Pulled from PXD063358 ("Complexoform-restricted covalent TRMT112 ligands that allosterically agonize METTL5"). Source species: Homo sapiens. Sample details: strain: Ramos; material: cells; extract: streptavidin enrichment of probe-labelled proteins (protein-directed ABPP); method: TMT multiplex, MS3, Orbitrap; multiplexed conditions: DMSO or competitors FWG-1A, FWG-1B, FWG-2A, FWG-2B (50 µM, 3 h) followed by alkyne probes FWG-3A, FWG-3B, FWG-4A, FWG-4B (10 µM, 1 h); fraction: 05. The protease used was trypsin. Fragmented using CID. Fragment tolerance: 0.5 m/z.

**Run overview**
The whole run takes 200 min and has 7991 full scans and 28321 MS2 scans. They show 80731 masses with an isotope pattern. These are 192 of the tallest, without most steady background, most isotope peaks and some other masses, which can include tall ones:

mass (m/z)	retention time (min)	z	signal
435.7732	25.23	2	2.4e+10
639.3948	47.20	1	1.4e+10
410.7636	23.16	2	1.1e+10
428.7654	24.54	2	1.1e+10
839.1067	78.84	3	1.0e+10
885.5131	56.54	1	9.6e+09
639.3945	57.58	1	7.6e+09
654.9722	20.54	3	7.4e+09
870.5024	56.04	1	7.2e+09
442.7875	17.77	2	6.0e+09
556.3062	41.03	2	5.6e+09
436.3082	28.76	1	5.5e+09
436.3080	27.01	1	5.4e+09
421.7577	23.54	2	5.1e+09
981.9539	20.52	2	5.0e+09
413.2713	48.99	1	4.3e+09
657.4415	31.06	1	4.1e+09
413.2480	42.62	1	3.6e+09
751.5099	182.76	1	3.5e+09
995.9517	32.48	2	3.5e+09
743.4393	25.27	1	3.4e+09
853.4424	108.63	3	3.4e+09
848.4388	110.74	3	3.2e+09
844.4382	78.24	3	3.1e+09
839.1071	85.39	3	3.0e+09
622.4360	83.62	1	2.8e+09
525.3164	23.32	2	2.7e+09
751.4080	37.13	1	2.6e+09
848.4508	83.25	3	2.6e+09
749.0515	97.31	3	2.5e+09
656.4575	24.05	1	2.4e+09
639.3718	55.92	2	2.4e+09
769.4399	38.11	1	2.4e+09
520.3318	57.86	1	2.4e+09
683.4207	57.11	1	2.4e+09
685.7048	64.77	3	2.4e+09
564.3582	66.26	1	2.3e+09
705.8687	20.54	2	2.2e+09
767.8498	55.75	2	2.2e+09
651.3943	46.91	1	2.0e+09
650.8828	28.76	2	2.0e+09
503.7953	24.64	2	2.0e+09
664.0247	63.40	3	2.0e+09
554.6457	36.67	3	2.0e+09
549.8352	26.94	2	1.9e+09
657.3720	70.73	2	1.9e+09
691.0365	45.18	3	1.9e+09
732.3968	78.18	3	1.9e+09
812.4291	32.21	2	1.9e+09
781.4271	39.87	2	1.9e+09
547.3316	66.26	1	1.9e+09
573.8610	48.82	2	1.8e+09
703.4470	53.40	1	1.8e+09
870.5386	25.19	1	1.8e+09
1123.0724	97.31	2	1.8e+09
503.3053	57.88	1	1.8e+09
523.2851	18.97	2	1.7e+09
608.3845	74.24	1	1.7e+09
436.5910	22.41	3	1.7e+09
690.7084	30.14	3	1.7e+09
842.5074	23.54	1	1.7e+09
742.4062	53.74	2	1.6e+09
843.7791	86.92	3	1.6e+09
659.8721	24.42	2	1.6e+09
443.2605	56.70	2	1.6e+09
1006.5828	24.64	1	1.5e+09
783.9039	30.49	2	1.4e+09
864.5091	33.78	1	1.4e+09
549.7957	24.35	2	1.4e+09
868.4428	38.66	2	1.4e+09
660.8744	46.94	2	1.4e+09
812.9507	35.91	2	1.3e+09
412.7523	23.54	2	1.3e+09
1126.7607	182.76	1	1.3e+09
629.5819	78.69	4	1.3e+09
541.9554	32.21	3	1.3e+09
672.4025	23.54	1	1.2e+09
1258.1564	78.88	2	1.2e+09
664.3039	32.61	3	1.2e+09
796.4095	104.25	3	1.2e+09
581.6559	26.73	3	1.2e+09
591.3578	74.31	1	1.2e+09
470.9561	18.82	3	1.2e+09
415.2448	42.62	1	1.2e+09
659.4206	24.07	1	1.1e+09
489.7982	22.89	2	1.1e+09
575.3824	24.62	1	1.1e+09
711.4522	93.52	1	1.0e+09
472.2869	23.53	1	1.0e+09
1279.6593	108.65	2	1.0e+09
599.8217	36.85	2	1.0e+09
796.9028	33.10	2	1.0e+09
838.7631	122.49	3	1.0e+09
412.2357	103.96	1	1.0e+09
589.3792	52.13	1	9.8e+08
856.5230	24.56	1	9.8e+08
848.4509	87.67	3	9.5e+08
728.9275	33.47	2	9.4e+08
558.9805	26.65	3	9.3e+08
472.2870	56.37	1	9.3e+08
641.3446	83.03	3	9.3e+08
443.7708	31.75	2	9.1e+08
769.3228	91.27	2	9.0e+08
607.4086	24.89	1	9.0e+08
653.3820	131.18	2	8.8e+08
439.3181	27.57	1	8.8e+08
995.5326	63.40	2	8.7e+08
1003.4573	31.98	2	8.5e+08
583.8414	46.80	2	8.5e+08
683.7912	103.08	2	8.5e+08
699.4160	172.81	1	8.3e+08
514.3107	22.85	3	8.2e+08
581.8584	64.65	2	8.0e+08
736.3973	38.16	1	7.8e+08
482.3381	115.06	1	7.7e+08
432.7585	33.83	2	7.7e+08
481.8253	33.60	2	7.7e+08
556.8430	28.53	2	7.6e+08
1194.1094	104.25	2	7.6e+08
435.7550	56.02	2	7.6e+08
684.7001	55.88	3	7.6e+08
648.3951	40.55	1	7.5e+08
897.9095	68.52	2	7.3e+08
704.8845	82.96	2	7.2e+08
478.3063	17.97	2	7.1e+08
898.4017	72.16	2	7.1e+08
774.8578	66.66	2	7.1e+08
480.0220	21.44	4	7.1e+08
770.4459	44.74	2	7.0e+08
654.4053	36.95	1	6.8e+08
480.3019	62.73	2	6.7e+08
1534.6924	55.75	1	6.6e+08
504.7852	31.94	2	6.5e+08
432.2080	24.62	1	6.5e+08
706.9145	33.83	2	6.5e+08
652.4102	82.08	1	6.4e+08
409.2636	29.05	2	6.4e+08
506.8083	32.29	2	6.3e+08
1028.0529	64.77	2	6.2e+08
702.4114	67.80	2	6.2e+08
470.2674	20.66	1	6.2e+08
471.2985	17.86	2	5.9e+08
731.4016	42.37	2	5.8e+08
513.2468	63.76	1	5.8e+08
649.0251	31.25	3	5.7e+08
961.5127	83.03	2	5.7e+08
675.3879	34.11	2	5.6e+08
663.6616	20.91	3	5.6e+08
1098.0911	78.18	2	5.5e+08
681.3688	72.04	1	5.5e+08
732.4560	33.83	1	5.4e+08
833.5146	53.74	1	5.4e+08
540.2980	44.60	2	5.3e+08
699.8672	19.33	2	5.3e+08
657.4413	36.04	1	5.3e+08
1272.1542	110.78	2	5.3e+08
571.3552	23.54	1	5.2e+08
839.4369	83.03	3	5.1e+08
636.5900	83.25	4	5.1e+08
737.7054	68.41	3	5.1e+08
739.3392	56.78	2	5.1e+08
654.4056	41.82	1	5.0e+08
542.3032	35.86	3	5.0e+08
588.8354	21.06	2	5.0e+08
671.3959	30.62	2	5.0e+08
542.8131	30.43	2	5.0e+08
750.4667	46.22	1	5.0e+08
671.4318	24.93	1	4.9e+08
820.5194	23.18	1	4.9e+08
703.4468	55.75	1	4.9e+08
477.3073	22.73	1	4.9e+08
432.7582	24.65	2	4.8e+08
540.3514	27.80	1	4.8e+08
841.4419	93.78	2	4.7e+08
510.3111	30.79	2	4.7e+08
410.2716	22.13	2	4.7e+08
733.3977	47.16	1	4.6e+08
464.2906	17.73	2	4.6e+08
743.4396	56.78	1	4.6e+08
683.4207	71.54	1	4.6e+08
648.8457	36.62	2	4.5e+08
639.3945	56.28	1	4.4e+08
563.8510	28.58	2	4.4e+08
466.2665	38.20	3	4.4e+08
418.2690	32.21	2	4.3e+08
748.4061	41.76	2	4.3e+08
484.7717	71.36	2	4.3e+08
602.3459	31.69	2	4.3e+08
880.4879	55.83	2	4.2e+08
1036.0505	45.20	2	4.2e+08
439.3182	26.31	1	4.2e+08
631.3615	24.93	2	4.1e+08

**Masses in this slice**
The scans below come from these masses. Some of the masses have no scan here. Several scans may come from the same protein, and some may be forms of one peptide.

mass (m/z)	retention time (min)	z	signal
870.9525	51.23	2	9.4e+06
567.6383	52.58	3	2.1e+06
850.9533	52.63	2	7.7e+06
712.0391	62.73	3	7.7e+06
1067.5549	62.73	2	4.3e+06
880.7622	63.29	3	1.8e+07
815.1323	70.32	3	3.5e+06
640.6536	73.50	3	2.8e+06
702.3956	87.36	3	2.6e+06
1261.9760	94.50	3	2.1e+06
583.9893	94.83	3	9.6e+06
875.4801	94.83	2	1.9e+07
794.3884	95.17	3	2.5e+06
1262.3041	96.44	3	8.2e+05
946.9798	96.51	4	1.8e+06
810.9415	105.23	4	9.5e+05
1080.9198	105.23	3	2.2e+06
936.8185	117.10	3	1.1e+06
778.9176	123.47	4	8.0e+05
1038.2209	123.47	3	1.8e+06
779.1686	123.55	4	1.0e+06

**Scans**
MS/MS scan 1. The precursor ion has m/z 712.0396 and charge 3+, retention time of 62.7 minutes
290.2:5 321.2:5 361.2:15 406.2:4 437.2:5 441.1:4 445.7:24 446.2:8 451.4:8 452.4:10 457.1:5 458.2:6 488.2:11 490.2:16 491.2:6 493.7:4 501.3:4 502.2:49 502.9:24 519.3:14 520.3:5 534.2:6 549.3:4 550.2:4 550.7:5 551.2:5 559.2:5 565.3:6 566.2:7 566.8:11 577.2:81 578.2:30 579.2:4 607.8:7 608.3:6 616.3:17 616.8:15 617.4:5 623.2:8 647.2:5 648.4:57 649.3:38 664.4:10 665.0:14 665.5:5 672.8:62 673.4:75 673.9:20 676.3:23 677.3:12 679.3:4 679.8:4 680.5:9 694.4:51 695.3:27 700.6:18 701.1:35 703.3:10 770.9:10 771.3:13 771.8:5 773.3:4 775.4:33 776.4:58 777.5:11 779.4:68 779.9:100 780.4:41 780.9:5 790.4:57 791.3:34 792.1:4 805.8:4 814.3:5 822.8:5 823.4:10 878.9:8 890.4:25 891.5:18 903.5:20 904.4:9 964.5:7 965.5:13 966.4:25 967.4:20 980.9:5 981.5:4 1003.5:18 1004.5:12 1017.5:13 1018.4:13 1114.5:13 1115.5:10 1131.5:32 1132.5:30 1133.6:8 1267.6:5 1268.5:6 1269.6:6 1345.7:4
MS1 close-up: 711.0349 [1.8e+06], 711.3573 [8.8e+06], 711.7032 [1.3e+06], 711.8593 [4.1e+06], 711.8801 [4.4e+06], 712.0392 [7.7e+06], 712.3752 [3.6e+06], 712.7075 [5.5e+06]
Identified fragments: y2 +DR at 290.2; y3 +A at 361.2; y4 +E at 490.2; y5 +S at 577.2; y6 +V at 676.3; y7 +N at 790.4; y8 +L at 903.5; y8++ at 452.4; y9 +N at 1017.5; y10 +N at 1131.5; y10++ at 566.2; y11++ +I at 623.2; y12++ +N at 679.8; b1 +(+304.21)-T at 406.2; b2 +I at 519.3; b3 +E at 648.4; b4 +Q at 776.4; b5 +N at 890.4; b6 +I at 1003.5; b8++ +NN at 616.3; b9++ +L at 673.4; b11++ +NV at 779.9; b12++ +S at 823.4; y5-H2O at 559.2; y10-NH3 at 1114.5; b2-H2O at 501.3; y4 isotope at 491.2; b2 isotope at 520.3; y5 isotope at 578.2; y6 isotope at 677.3; b4 isotope at 777.5; y7 isotope at 791.3; b5 isotope at 891.5; y8 isotope at 904.4; b6 isotope at 1004.5; y10-NH3 isotope at 1115.5
Proposed sequence: (+304.21)-TIEQNINNLNVSEADR
Match probability: 99%

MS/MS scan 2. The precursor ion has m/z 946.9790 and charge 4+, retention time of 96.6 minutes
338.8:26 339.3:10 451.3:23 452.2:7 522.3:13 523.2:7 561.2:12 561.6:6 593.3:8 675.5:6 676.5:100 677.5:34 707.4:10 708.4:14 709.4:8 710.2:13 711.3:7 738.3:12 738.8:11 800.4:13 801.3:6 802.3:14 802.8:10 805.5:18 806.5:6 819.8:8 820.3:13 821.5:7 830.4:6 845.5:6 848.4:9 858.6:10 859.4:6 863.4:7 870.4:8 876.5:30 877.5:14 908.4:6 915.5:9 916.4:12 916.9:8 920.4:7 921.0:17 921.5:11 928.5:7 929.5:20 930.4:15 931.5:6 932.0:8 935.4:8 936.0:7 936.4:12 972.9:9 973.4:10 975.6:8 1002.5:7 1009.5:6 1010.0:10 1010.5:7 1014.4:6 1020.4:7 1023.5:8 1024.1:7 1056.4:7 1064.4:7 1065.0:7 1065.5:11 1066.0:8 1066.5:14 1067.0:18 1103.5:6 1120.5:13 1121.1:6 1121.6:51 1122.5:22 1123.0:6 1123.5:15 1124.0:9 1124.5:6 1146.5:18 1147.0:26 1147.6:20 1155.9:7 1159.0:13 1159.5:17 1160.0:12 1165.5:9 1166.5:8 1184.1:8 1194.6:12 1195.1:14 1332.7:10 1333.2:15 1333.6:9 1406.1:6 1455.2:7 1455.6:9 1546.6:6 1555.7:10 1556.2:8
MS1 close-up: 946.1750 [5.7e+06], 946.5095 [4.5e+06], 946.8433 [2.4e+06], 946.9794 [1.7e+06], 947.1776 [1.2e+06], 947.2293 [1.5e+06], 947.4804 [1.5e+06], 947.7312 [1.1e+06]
Identified fragments: y1 +K(+304.21) at 451.3; y3 +PQ at 676.5; y3++ at 338.8; y4 +E at 805.5; y5 +A at 876.5; y6 +V at 975.6; y13++ at 870.4; y14++ +T at 921.0; y22++ at 1333.2; b5 at 848.4; b7 +GD at 1020.4; b8 +T at 1121.6; b15++ at 916.4; b16++ +I at 972.9; b17++ +T at 1023.5; b25++ at 1455.2; b5-H2O at 830.4; b7-H2O at 1002.5; b8-H2O at 1103.5; b18-H2O++ at 1065.0; y1 isotope at 452.2; y3 isotope at 677.5; y4 isotope at 806.5; b8 isotope at 1122.5
Proposed sequence: (+304.21)-TAQQN(+0.98)GDTPEAQGLDITTYGESNLVAEPQK(+304.21)
Match probability: 75%
Competing matches: (+304.21)-TAQQ(+0.98)NGDTPEAQGLDITTYGESNLVAEPQK(+304.21) (confidence 10%); (+304.21)-TAQ(+0.98)QNGDTPEAQGLDITTYGESNLVAEPQK(+304.21) (confidence 10%)

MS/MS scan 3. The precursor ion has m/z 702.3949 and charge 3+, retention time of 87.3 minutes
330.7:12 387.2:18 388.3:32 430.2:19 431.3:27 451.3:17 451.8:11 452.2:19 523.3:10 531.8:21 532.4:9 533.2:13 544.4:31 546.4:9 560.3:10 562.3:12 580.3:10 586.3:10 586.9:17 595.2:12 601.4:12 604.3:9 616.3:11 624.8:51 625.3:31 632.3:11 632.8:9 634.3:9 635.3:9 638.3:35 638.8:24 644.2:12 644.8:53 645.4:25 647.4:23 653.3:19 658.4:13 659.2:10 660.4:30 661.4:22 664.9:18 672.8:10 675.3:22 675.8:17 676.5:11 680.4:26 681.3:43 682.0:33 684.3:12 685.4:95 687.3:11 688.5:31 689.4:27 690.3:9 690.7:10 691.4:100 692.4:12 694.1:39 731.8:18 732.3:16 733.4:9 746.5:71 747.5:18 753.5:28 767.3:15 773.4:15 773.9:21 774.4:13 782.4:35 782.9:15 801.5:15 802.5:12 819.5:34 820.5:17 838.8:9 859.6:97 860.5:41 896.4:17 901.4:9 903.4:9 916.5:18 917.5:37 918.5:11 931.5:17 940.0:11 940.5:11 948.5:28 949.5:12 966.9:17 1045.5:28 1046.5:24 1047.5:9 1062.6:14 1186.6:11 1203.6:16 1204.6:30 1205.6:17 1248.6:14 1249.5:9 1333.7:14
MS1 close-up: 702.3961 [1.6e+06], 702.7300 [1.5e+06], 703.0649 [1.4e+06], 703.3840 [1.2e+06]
Identified fragments: y3 +LVR at 387.2; y5 +DV at 601.4; y6 +S at 688.5; y7 +L at 801.5; y9 +ED at 1045.5; y9++ at 523.3; y11 +GT at 1203.6; b3 +NLK(+304.21) at 660.4; b3++ at 330.7; b4 +L at 773.4; b5++ +E at 451.8; y8 or b14++ at 916.5
Proposed sequence: NLK(+304.21)LEGTEDLSDVLVR
Match probability: 99%

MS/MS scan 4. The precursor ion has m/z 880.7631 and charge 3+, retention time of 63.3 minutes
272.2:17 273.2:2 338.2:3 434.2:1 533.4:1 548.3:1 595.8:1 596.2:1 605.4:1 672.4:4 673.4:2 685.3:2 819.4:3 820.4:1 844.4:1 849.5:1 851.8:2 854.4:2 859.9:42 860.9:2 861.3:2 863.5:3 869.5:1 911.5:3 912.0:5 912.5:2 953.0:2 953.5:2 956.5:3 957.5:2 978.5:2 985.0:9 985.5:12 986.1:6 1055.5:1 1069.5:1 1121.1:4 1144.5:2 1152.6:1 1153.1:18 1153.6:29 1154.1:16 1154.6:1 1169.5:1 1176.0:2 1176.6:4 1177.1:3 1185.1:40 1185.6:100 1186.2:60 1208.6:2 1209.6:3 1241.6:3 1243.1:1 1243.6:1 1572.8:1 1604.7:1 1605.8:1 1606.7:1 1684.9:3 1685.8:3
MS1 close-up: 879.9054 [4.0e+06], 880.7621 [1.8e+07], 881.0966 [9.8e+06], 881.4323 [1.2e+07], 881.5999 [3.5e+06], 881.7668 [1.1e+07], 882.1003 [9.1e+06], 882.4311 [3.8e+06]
Identified fragments: y2 +PR at 272.2; y6 at 672.4; y7 +M(+15.99) at 819.4; y8 +H at 956.5; b1 +(+304.21)-E at 434.2; b6 at 849.5; b7 +E at 978.5; b13 at 1684.9; b14++ +H at 912.0; b15++ +M(+15.99) at 985.0; b19++ at 1185.6; b19-H2O++ at 1176.0; y6 isotope at 673.4; y7 isotope at 820.4; y8 isotope at 957.5; b13 isotope at 1685.8
Proposed sequence: (+304.21)-ESLGGTETEYSLLHM(+15.99)PSTDPR
Match probability: 90%

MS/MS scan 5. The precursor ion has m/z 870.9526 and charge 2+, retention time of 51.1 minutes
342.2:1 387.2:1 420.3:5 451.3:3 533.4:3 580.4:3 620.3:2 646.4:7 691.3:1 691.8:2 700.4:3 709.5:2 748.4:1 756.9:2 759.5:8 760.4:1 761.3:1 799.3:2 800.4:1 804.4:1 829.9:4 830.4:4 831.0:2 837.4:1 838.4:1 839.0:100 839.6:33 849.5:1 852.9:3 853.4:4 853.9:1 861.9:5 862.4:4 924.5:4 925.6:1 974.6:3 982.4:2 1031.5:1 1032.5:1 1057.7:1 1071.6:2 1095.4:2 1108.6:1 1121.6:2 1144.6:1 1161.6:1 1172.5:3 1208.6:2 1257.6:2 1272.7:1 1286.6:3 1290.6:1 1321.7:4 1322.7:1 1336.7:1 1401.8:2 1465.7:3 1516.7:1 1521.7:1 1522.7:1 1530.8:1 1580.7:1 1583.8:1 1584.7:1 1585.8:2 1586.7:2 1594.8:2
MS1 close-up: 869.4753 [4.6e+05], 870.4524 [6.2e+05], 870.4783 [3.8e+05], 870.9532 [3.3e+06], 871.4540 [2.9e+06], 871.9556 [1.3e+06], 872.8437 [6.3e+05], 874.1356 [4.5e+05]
Identified fragments: y1 +K(+304.21) at 451.3; y2 +E at 580.4; y3 +E at 709.5; y5 +SQ at 924.5; y7 +TM(+15.99) at 1172.5; y8 +N at 1286.6; y9++ +L at 700.4; b10 at 1161.6; b11 +E at 1290.6; prec-H2O++ at 861.9; y5 isotope at 925.6
Proposed sequence: DLLLNTM(+15.99)SQEEK(+304.21)
Match probability: 90%

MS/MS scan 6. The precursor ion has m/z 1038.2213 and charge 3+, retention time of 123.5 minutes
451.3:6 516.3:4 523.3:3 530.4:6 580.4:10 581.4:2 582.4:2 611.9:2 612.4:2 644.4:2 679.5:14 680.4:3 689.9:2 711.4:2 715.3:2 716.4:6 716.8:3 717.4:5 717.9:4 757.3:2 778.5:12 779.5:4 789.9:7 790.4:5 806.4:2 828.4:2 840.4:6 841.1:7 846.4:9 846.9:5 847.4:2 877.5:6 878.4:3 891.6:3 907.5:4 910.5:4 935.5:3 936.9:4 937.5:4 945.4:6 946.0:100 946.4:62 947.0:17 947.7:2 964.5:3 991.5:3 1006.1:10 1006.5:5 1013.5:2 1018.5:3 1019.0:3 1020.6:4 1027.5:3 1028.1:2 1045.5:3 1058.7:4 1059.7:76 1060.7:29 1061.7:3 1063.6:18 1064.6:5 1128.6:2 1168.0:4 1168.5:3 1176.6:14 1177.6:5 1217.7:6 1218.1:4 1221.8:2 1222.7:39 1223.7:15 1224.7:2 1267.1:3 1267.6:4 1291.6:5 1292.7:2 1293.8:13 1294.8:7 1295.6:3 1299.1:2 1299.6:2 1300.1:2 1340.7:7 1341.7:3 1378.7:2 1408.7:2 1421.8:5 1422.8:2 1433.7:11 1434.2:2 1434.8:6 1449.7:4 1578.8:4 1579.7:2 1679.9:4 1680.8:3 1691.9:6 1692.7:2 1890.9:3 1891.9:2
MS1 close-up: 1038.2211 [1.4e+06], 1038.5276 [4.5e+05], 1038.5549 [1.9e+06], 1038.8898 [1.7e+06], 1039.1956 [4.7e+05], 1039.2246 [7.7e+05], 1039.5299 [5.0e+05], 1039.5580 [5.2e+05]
Identified fragments: y1 +K(+304.21) at 451.3; y2 +E at 580.4; y3 +V at 679.5; y4 +V at 778.5; y5 +L at 891.6; y7 +PA at 1059.7; y7++ at 530.4; y8 +Y at 1222.7; y8++ at 611.9; y9 +A at 1293.8; y10 +Q at 1421.8; b4 at 806.4; b5 +A at 877.5; b6 +S at 964.5; b7 +V at 1063.6; b8 +I at 1176.6; b9 +D at 1291.6; b10 +S at 1378.7; b11 +A at 1449.7; b12 +E at 1578.8; b12++ at 789.9; b13 +L at 1691.9; b13++ at 846.4; b14++ +Q at 910.5; b15 +A at 1890.9; b15++ at 946.0; b16++ +Y at 1027.5; b20++ at 1217.7; b7-H2O at 1045.5; b16-H2O++ at 1018.5; y2 isotope at 581.4; y3 isotope at 680.4; y4 isotope at 779.5; b5 isotope at 878.4; y7 isotope at 1060.7; b7 isotope at 1064.6; b8 isotope at 1177.6; y8 isotope at 1223.7; b9 isotope at 1292.7; y9 isotope at 1294.8; y10 isotope at 1422.8; b12 isotope at 1579.7; b13 isotope at 1692.7; b15 isotope at 1891.9
Proposed sequence: (+304.21)-EEENASVIDSAELQAYPALVVEK(+304.21)
Match probability: 99%

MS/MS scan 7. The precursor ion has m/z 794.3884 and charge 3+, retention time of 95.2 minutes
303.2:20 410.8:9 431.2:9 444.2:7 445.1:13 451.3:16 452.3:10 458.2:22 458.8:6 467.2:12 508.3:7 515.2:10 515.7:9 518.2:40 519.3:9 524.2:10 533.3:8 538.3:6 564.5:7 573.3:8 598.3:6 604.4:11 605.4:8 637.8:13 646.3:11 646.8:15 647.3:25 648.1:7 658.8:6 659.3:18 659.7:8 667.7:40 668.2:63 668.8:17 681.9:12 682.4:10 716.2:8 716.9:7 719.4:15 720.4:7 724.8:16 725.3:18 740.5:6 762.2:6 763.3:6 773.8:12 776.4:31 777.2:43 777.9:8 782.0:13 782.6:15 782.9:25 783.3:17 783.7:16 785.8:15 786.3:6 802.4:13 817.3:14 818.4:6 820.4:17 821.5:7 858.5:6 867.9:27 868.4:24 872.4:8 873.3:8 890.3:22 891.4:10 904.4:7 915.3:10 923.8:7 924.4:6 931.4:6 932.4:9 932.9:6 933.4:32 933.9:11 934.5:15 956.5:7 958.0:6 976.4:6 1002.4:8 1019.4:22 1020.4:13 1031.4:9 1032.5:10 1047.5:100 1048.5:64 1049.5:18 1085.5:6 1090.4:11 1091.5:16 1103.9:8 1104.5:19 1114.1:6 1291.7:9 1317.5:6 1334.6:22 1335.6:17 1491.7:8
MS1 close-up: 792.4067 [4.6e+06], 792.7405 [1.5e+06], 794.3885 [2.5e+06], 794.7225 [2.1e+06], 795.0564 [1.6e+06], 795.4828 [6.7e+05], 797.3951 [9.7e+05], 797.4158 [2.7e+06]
Identified fragments: y2 +QR at 303.2; y3 +Q at 431.2; y4 +S at 518.2; y5 +E at 647.3; y6 +E at 776.4; y7 +N at 890.3; y8 +E at 1019.4; y9 +A at 1090.4; y11 +PF at 1334.6; y11++ at 668.2; y12++ +N at 724.8; b2 +(+304.21)-DL at 533.3; b3 +A at 604.4; b4 +D at 719.4; b5 +T at 820.4; b6 +L at 933.4; b7 +N at 1047.5; b9 +PF at 1291.7; b9++ at 646.8; b10++ +A at 681.9; b11 +E at 1491.7; b13++ +NE at 867.9; b14++ +E at 932.4; b17++ +SQQ at 1104.5; y7-H2O at 872.4; y8-NH3 at 1002.4; y11-H2O++ at 658.8; b5-H2O at 802.4; y4 isotope at 519.3; y5 isotope at 648.1; b4 isotope at 720.4; b5 isotope at 821.5; y7 isotope at 891.4; y8 isotope at 1020.4; b7 isotope at 1048.5; y11 isotope at 1335.6
Proposed sequence: (+304.21)-DLADTLNPFAENEESQQR
Match probability: 99%

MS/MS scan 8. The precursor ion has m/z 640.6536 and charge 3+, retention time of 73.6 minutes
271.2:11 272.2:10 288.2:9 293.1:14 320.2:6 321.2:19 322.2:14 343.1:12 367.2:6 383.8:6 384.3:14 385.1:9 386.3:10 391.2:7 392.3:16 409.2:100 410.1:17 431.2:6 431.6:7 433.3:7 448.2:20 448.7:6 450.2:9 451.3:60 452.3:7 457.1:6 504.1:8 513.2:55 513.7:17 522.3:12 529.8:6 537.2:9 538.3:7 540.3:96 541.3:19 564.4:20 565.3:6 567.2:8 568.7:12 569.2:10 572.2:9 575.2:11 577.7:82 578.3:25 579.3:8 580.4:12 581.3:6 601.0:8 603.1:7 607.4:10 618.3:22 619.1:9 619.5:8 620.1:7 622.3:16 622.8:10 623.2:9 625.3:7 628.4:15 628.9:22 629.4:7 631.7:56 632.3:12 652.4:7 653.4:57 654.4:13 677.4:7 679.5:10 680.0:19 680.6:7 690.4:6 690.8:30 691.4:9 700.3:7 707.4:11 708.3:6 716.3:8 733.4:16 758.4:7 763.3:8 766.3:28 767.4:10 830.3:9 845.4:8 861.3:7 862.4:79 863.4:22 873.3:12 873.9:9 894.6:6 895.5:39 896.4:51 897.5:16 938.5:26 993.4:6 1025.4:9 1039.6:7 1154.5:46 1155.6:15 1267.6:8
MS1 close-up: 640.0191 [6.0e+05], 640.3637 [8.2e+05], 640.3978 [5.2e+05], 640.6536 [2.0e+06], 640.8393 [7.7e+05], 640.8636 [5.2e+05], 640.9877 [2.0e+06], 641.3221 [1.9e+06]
Identified fragments: y3 +PHR at 409.2; y4 +M at 540.3; y5 +L at 653.4; y6 +L at 766.3; y6++ at 383.8; y7 +E at 895.5; y7++ at 448.2; y8++ +Y at 529.8; y11++ +EDE at 716.3; b1 +(+304.21)-S at 392.3; b3 +PE at 618.3; b4 +D at 733.4; b5 +E at 862.4; b6 +Y at 1025.4; b6++ at 513.2; b7 +E at 1154.5; b7++ at 577.7; b8 +L at 1267.6; b9++ +L at 690.8; b12++ +MPH at 873.3; y4-H2O at 522.3; b8-H2O++ at 625.3; y3 isotope at 410.1; y4 isotope at 541.3; y5 isotope at 654.4; y6 isotope at 767.4; b5 isotope at 863.4; b7 isotope at 1155.6
Proposed sequence: (+304.21)-SPEDEYELLMPHR
Match probability: 99%

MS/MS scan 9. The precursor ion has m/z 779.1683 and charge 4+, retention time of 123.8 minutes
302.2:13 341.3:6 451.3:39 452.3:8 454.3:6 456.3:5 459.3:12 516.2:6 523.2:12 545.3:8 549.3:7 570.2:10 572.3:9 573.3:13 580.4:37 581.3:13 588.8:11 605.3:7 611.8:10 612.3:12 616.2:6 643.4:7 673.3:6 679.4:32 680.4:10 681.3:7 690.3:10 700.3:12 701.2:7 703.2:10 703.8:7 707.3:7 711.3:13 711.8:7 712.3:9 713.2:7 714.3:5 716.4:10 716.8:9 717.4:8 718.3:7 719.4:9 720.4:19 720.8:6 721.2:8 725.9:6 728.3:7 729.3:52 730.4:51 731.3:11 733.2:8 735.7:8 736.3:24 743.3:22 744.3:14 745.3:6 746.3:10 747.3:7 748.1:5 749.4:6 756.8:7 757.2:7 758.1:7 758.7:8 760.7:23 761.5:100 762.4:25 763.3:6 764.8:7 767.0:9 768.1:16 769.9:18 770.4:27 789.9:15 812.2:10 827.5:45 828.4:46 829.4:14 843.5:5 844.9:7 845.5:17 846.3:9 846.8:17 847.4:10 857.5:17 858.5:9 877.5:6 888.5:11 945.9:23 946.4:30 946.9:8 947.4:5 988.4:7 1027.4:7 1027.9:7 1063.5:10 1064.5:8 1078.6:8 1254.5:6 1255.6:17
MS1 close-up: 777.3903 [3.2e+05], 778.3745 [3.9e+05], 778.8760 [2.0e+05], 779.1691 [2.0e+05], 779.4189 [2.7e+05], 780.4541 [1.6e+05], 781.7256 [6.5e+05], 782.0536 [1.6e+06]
Identified fragments: y1 +K(+304.21) at 451.3; y2 +E at 580.4; y3 +V at 679.4; y8++ at 611.8; y11++ +LQA at 768.1; b5 at 877.5; b7 +SV at 1063.5; b12++ at 789.9; b15++ +LQA at 945.9; y4-NH3 at 761.5; b2-H2O at 545.3; b11-H2O++ at 716.4; y1 isotope at 452.3; y2 isotope at 581.3; y3 isotope at 680.4; y4-NH3 isotope at 762.4; b7 isotope at 1064.5
Proposed sequence: (+304.21)-EEENASVIDSAELQAYPALVVEK(+304.21) at M+1
Match probability: 90%

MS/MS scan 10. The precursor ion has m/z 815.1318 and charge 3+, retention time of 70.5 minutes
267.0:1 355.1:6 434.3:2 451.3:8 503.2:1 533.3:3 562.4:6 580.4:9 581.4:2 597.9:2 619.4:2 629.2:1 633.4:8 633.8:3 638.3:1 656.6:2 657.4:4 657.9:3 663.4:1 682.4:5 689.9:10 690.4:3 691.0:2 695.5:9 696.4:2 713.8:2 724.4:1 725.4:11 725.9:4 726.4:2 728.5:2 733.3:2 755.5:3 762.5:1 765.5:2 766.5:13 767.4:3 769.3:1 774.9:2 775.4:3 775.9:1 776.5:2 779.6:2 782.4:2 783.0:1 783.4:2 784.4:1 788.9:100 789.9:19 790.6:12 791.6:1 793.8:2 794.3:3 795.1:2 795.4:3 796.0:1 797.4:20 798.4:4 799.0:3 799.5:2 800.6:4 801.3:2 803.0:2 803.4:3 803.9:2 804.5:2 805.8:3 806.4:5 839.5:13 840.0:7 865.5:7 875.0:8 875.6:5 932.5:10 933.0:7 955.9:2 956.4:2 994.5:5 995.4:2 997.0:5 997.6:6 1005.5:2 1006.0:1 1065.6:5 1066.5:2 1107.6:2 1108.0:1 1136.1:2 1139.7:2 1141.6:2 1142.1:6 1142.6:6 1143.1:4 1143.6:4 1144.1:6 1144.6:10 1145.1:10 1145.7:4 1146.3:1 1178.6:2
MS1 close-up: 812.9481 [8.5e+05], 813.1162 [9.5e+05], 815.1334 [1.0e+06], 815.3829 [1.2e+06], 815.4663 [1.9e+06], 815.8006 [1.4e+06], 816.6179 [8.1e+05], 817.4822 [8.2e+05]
Identified fragments: y1 +K(+304.21) at 451.3; y2 +E at 580.4; y3 +D at 695.5; y4 +A at 766.5; y5 +V at 865.5; y6 +E at 994.5; y7 +A at 1065.6; y7++ at 533.3; y8 +L at 1178.6; b7++ at 633.4; b8++ +L at 689.9; b11++ +AEV at 839.5; b12++ +A at 875.0; y11++ or b9++ at 725.4; b13++ or y12-H2O++ at 932.5; y2 isotope at 581.4; y3 isotope at 696.4; y4 isotope at 767.4; y6 isotope at 995.4; y7 isotope at 1066.5
Proposed sequence: (+304.21)-EAGK(+304.21)EAALAEVADEK(+304.21)
Match probability: 99%

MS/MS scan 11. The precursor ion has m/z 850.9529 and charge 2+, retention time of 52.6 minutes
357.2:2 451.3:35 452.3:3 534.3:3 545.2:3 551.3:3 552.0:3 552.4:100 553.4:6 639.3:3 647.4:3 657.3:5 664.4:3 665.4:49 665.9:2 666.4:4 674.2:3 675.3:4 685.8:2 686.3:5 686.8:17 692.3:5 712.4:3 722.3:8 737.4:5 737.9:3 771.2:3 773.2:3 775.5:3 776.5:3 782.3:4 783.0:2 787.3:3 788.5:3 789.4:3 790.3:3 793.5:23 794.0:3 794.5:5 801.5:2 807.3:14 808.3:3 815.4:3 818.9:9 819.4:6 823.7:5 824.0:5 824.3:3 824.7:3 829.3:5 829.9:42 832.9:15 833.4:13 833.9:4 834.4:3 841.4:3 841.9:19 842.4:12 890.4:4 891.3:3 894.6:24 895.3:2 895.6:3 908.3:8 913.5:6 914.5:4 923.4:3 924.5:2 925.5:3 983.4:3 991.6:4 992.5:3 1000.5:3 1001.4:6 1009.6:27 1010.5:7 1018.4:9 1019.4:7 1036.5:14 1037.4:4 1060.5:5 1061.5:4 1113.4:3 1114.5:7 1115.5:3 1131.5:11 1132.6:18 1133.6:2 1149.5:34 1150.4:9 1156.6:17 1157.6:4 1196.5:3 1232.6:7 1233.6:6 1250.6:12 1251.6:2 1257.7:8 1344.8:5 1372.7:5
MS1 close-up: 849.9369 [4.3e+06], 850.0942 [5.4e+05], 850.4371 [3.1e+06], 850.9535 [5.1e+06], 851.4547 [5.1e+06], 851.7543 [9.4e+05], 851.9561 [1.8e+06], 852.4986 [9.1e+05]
Identified fragments: y1 +K(+304.21) at 451.3; y2 +T at 552.4; y3 +I at 665.4; y4 +Q at 793.5; y5 +T at 894.6; y6 +D at 1009.6; y7 +F at 1156.6; y8 +T at 1257.7; y9 +S at 1344.8; b3 +LNE at 357.2; b5 +ST at 545.2; b6 +F at 692.3; b7 +D at 807.3; b8 +T at 908.3; b9 +Q at 1036.5; b10 +I at 1149.5; b11 +T at 1250.6; y2-H2O at 534.3; y4-H2O at 775.5; y4-NH3 at 776.5; y6-H2O at 991.6; b6-H2O at 674.2; b6-NH3 at 675.3; b7-H2O at 789.4; b7-NH3 at 790.3; b8-H2O at 890.4; b9-H2O at 1018.4; b10-H2O at 1131.5; b10-NH3 at 1132.6; b11-H2O at 1232.6; prec-H2O++ at 841.9; y1 isotope at 452.3; y2 isotope at 553.4; b7 isotope at 808.3; y6 isotope at 1010.5; b9 isotope at 1037.4; b10-NH3 isotope at 1133.6; b10 isotope at 1150.4; y7 isotope at 1157.6; b11 isotope at 1251.6
Proposed sequence: LNESTFDTQITK(+304.21)
Match probability: 99%

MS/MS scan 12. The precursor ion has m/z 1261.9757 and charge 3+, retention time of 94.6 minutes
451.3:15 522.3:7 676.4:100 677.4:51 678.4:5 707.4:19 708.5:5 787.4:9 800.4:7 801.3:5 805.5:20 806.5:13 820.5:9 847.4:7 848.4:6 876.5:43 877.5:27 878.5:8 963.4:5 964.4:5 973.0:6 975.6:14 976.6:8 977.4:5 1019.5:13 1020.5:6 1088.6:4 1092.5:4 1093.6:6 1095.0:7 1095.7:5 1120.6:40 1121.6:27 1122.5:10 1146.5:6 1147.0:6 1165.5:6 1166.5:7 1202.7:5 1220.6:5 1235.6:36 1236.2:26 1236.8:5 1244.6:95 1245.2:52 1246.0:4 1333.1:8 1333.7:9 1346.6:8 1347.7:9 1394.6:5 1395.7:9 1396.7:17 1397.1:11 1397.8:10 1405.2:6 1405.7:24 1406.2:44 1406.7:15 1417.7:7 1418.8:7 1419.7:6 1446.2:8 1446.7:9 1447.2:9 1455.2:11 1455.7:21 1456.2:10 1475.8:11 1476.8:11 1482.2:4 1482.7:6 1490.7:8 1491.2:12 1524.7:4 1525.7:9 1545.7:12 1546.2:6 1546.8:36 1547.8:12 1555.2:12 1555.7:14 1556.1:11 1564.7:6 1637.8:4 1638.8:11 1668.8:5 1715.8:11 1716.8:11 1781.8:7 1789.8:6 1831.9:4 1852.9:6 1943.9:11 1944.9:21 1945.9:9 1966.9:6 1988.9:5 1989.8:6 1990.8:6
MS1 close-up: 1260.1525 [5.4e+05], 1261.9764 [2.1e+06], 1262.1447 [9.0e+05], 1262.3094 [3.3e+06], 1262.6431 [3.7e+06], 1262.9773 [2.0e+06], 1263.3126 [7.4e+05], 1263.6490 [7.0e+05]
Identified fragments: y1 +K(+304.21) at 451.3; y3 +PQ at 676.4; y4 +E at 805.5; y5 +A at 876.5; y6 +V at 975.6; y7 +L at 1088.6; y8 +N at 1202.7; y10 +ES at 1418.8; y11 +G at 1475.8; y12 +Y at 1638.8; b5 at 847.4; b7 +GD at 1019.5; b8 +T at 1120.6; b10 +PE at 1346.6; b11 +A at 1417.7; b12 +Q at 1545.7; b14 +GL at 1715.8; b16 +DI at 1943.9; b24++ at 1405.7; b25++ +V at 1455.2; b27++ +AE at 1555.2; y4-H2O at 787.4; b16-H2O++ at 963.4; b25-H2O++ or b25-NH3++ at 1446.2; y3 isotope at 677.4; y4 isotope at 806.5; y5 isotope at 877.5; y6 isotope at 976.6; b7 isotope at 1020.5; b8 isotope at 1121.6; y10 isotope at 1419.7; y11 isotope at 1476.8; b14 isotope at 1716.8
Proposed sequence: (+304.21)-TAQQNGDTPEAQGLDITTYGESNLVAEPQK(+304.21)
Match probability: 99%

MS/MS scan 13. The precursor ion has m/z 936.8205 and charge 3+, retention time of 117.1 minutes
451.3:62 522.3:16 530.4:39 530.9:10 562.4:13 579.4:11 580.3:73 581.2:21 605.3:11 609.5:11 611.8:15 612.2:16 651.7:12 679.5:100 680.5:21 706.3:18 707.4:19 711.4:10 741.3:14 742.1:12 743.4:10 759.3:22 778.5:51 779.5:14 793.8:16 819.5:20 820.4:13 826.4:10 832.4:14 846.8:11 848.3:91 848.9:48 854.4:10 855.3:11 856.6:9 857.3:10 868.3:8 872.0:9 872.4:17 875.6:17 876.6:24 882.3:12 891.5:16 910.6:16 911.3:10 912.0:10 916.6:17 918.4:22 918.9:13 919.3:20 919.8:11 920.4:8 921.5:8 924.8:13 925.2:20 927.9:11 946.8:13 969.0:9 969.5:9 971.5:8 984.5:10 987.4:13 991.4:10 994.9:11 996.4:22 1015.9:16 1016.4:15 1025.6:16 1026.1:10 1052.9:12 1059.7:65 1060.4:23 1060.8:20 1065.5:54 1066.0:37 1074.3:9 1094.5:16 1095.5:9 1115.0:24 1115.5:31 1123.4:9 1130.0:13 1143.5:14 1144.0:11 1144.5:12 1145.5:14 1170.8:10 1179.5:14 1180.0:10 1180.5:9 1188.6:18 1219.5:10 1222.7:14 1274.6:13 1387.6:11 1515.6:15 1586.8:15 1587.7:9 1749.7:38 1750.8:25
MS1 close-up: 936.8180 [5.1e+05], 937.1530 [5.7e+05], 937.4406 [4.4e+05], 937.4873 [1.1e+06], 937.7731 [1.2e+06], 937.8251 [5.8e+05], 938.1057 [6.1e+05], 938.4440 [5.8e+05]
Compared with scan 6, the neutral mass is about 304.20 Da lighter. Recurring here: that scan's y1, y2, y3, y4, y5, y7, y7++ and y8. Moved by the same mass: that scan's b7 to 759.3, b8 to 872.4, b9 to 987.4, b11 to 1145.5, b12 to 1274.6.
Identified fragments: y1 +K(+304.21) at 451.3; y2 +E at 580.3; y3 +V at 679.5; y4 +V at 778.5; y5 +L at 891.5; y7 +PA at 1059.7; y7++ at 530.4; y8 +Y at 1222.7; y12++ at 832.4; y13++ +A at 868.3; y15++ +DS at 969.0; y16++ +I at 1025.6; b7 at 759.3; b8 +I at 872.4; b9 +D at 987.4; b11 +SA at 1145.5; b12 +E at 1274.6; b13 +L at 1387.6; b14 +Q at 1515.6; b15 +A at 1586.8; b15++ at 793.8; b16 +Y at 1749.7; b16++ at 875.6; b19++ +PAL at 1015.9; b20++ +V at 1065.5; b21++ +V at 1115.5; b22++ +E at 1179.5; y2-H2O at 562.4; b7-H2O at 741.3; b8-H2O at 854.4; y2 isotope at 581.2; y3 isotope at 680.5; y4 isotope at 779.5; b15 isotope at 1587.7; b16 isotope at 1750.8
Proposed sequence: EEENASVIDSAELQAYPALVVEK(+304.21)
Match probability: 99%

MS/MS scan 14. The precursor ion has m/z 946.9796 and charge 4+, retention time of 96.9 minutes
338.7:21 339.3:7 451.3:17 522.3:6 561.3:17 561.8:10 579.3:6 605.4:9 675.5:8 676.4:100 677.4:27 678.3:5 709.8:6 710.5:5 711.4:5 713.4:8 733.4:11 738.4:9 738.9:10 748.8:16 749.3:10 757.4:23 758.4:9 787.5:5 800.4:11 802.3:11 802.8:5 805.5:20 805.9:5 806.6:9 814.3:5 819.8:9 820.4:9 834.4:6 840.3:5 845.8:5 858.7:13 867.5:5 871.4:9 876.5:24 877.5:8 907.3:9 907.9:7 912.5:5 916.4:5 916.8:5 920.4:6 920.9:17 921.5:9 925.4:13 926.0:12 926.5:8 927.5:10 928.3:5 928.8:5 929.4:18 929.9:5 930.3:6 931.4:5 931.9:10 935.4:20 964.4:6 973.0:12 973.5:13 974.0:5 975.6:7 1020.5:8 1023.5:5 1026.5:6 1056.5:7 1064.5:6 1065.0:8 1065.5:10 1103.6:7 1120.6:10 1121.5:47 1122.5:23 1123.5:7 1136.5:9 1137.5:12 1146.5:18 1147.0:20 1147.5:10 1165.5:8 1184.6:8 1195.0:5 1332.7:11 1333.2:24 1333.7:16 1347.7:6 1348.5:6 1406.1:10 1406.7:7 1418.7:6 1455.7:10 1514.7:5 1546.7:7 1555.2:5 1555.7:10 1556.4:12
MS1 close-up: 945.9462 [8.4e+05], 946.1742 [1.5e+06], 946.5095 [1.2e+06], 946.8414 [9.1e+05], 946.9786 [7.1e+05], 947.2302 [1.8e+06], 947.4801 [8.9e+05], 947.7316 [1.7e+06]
Against scan 12, the neutral mass is about 0.98 Da heavier. Recurring here: scan 12's b24++, b25++, y1, y3, y4, y5 and y6.
Identified fragments: y1 +K(+304.21) at 451.3; y2 +Q at 579.3; y3 +P at 676.4; y3++ at 338.7; y4 +E at 805.5; y5 +A at 876.5; y6 +V at 975.6; y11++ at 738.4; y14++ +TTY at 920.9; y22++ at 1332.7; b3 +(+304.21)-TAQ at 605.4; b4 +Q at 733.4; b7 +N(+0.98)GD at 1020.5; b8 +T at 1121.5; b10 +PE at 1347.7; b12 +AQ at 1546.7; b15++ +GLD at 916.4; b16++ +I at 973.5; b17++ +T at 1023.5; b24++ at 1406.1; b25++ +V at 1455.7; b27++ +AE at 1555.7; y4-H2O at 787.5; b8-H2O at 1103.6; b18-H2O++ at 1065.0; b19-H2O++ at 1146.5; y2-H2O or b8++ at 561.3; a5 or y12++ at 820.4; y19++ or b20++ at 1184.6; y3 isotope at 677.4; y5 isotope at 877.5; b8 isotope at 1122.5
Proposed sequence: (+304.21)-TAQQN(+0.98)GDTPEAQGLDITTYGESNLVAEPQK(+304.21)
Match probability: 90%

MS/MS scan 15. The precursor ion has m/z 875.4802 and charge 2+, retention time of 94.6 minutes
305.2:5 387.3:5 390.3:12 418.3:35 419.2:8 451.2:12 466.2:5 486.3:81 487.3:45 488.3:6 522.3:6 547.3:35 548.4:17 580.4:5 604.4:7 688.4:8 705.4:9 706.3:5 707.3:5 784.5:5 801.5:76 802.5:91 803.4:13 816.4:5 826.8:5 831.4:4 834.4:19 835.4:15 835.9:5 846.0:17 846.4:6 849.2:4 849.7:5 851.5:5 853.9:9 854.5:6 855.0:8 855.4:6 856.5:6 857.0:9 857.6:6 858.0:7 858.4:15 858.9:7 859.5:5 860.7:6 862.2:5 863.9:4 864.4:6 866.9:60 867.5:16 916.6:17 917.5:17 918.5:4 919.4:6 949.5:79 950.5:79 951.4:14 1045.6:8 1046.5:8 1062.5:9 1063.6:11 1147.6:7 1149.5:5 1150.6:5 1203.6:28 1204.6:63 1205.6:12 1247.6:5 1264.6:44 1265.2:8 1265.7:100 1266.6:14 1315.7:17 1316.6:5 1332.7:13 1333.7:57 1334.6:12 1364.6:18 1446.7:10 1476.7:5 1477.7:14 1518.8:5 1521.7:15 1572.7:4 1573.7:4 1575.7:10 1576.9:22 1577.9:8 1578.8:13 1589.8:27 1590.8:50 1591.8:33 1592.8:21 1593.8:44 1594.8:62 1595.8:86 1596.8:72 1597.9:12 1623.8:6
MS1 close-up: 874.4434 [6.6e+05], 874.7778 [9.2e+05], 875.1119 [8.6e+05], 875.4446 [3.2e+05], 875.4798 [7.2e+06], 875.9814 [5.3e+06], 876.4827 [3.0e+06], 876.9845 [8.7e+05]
Relative to scan 3, the neutral mass is about 355.22 Da lighter. Shared peaks include that scan's y3, y6, y7, y9 and y11. Moved by the same mass: that scan's b4 to 418.3 (b1 here).
Identified fragments: y3 +LVR at 387.3; y4 +V at 486.3; y6 +SD at 688.4; y7 +L at 801.5; y8 +D at 916.6; y9 +E at 1045.6; y11 +GT at 1203.6; y12 +E at 1332.7; b1 +(+304.21)-L at 418.3; b2 +E at 547.3; b3 +G at 604.4; b4 +T at 705.4; b5 +E at 834.4; b6 +D at 949.5; b7 +L at 1062.5; b8 +S at 1149.5; b9 +D at 1264.6; b11 +VL at 1476.7; b12 +V at 1575.7; y7-NH3 at 784.5; y12-NH3 at 1315.7; b5-H2O at 816.4; a1 at 390.3; prec-H2O++ at 866.9; b1 isotope at 419.2; b2 isotope at 548.4; b4 isotope at 706.3; y12-NH3 isotope at 1316.6
Proposed sequence: (+304.21)-LEGTEDLSDVLVR
Match probability: 99%

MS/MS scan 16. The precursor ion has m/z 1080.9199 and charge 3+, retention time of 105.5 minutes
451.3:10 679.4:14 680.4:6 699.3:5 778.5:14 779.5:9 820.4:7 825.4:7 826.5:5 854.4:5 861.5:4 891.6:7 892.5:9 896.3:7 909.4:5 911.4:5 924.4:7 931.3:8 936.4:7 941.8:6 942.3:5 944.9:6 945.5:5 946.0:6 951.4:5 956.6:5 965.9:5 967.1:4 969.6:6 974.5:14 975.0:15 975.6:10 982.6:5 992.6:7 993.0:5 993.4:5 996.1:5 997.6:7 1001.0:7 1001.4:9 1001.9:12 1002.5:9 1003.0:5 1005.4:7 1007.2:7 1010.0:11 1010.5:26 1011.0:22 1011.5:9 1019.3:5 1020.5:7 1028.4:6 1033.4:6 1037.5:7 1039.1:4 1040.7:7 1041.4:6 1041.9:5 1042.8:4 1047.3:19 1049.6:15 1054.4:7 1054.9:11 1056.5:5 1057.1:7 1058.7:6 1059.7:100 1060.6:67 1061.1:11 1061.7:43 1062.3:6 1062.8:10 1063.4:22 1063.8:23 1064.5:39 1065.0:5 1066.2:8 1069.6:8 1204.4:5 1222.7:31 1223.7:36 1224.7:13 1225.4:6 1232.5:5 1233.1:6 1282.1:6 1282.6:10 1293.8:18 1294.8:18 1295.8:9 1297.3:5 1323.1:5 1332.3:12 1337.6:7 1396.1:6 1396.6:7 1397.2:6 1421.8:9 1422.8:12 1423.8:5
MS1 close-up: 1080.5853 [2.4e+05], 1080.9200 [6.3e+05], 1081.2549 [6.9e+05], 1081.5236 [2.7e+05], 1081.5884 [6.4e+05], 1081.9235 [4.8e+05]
Compared with scan 6, this peptide measures about 128.10 Da heavier. The peaks in common include scan 6's y1, y3, y4, y5, y7, y8, y9 and y10. Moved by the same mass, divided by the ion's charge: that scan's b14++ to 975.0 (b15++ here), b15++ to 1010.5 (b16++ here).
Identified fragments: y1 +K(+304.21) at 451.3; y3 +VE at 679.4; y4 +V at 778.5; y5 +L at 891.6; y7 +PA at 1059.7; y8 +Y at 1222.7; y9 +A at 1293.8; y10 +Q at 1421.8; b4 at 820.4; b15++ at 975.0; b16++ +A at 1010.5; y3 isotope at 680.4; y4 isotope at 779.5; y7 isotope at 1060.6; y9 isotope at 1294.8
Proposed sequence: K(+304.21)EEENASVIDSAELQAYPALVVEK(+304.21)
Match probability: 85%
Competing matches: (+304.21)-KEEENASVIDSAELQAYPALVVEK(+304.21) (confidence 10%)

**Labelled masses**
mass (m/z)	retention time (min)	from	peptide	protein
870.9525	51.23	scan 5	DLLLNTM(+15.99)SQEEK(+304.21)	PRKDC
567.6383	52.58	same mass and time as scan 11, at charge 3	LNESTFDTQITK(+304.21)	PRKDC
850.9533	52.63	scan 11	LNESTFDTQITK(+304.21)	PRKDC
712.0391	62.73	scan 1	(+304.21)-TIEQNINNLNVSEADR	NCAPH
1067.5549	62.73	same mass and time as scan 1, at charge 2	(+304.21)-TIEQNINNLNVSEADR	NCAPH
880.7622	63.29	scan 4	(+304.21)-ESLGGTETEYSLLHM(+15.99)PSTDPR	GCSAM
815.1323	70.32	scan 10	(+304.21)-EAGK(+304.21)EAALAEVADEK(+304.21)	NCAPH
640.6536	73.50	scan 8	(+304.21)-SPEDEYELLMPHR	GCSAM
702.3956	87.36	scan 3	NLK(+304.21)LEGTEDLSDVLVR	NCAPH
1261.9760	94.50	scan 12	(+304.21)-TAQQNGDTPEAQGLDITTYGESNLVAEPQK(+304.21)	NCAPH
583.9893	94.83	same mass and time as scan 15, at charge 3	(+304.21)-LEGTEDLSDVLVR	NCAPH
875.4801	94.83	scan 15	(+304.21)-LEGTEDLSDVLVR	NCAPH
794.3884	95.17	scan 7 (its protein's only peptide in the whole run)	(+304.21)-DLADTLNPFAENEESQQR	RAPGEF5 (rests on one peptide)
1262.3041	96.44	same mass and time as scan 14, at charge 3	(+304.21)-TAQQN(+0.98)GDTPEAQGLDITTYGESNLVAEPQK(+304.21)	NCAPH
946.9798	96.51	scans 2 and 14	(+304.21)-TAQQN(+0.98)GDTPEAQGLDITTYGESNLVAEPQK(+304.21)	NCAPH
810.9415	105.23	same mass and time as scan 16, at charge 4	K(+304.21)EEENASVIDSAELQAYPALVVEK(+304.21) (site uncertain)	PRKDC
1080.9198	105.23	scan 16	K(+304.21)EEENASVIDSAELQAYPALVVEK(+304.21) (site uncertain)	PRKDC
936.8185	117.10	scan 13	EEENASVIDSAELQAYPALVVEK(+304.21)	PRKDC
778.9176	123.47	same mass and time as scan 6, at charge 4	(+304.21)-EEENASVIDSAELQAYPALVVEK(+304.21)	PRKDC
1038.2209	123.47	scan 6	(+304.21)-EEENASVIDSAELQAYPALVVEK(+304.21)	PRKDC
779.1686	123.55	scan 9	(+304.21)-EEENASVIDSAELQAYPALVVEK(+304.21) at M+1	PRKDC

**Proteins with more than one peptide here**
- Scans 1, 2, 3, 10, 12, 14 and 15: 5 peptides of Condensin complex subunit 2 (NCAPH, Q15003). These scans cover residues 222-237, 598-627, 671-685 and 723-738 of its 741 residues.
- Scans 4 and 8: 2 peptides of Germinal center-associated signaling and motility protein (GCSAM, Q8N6F7). These scans cover residues 119-139 and 143-155 of its 178 residues.
- Scans 5, 6, 9, 11, 13 and 16: 4 peptides of DNA-dependent protein kinase catalytic subunit (PRKDC, P78527). These scans cover residues 1858-1869, 3426-3449 and 3814-3825 of its 4128 residues.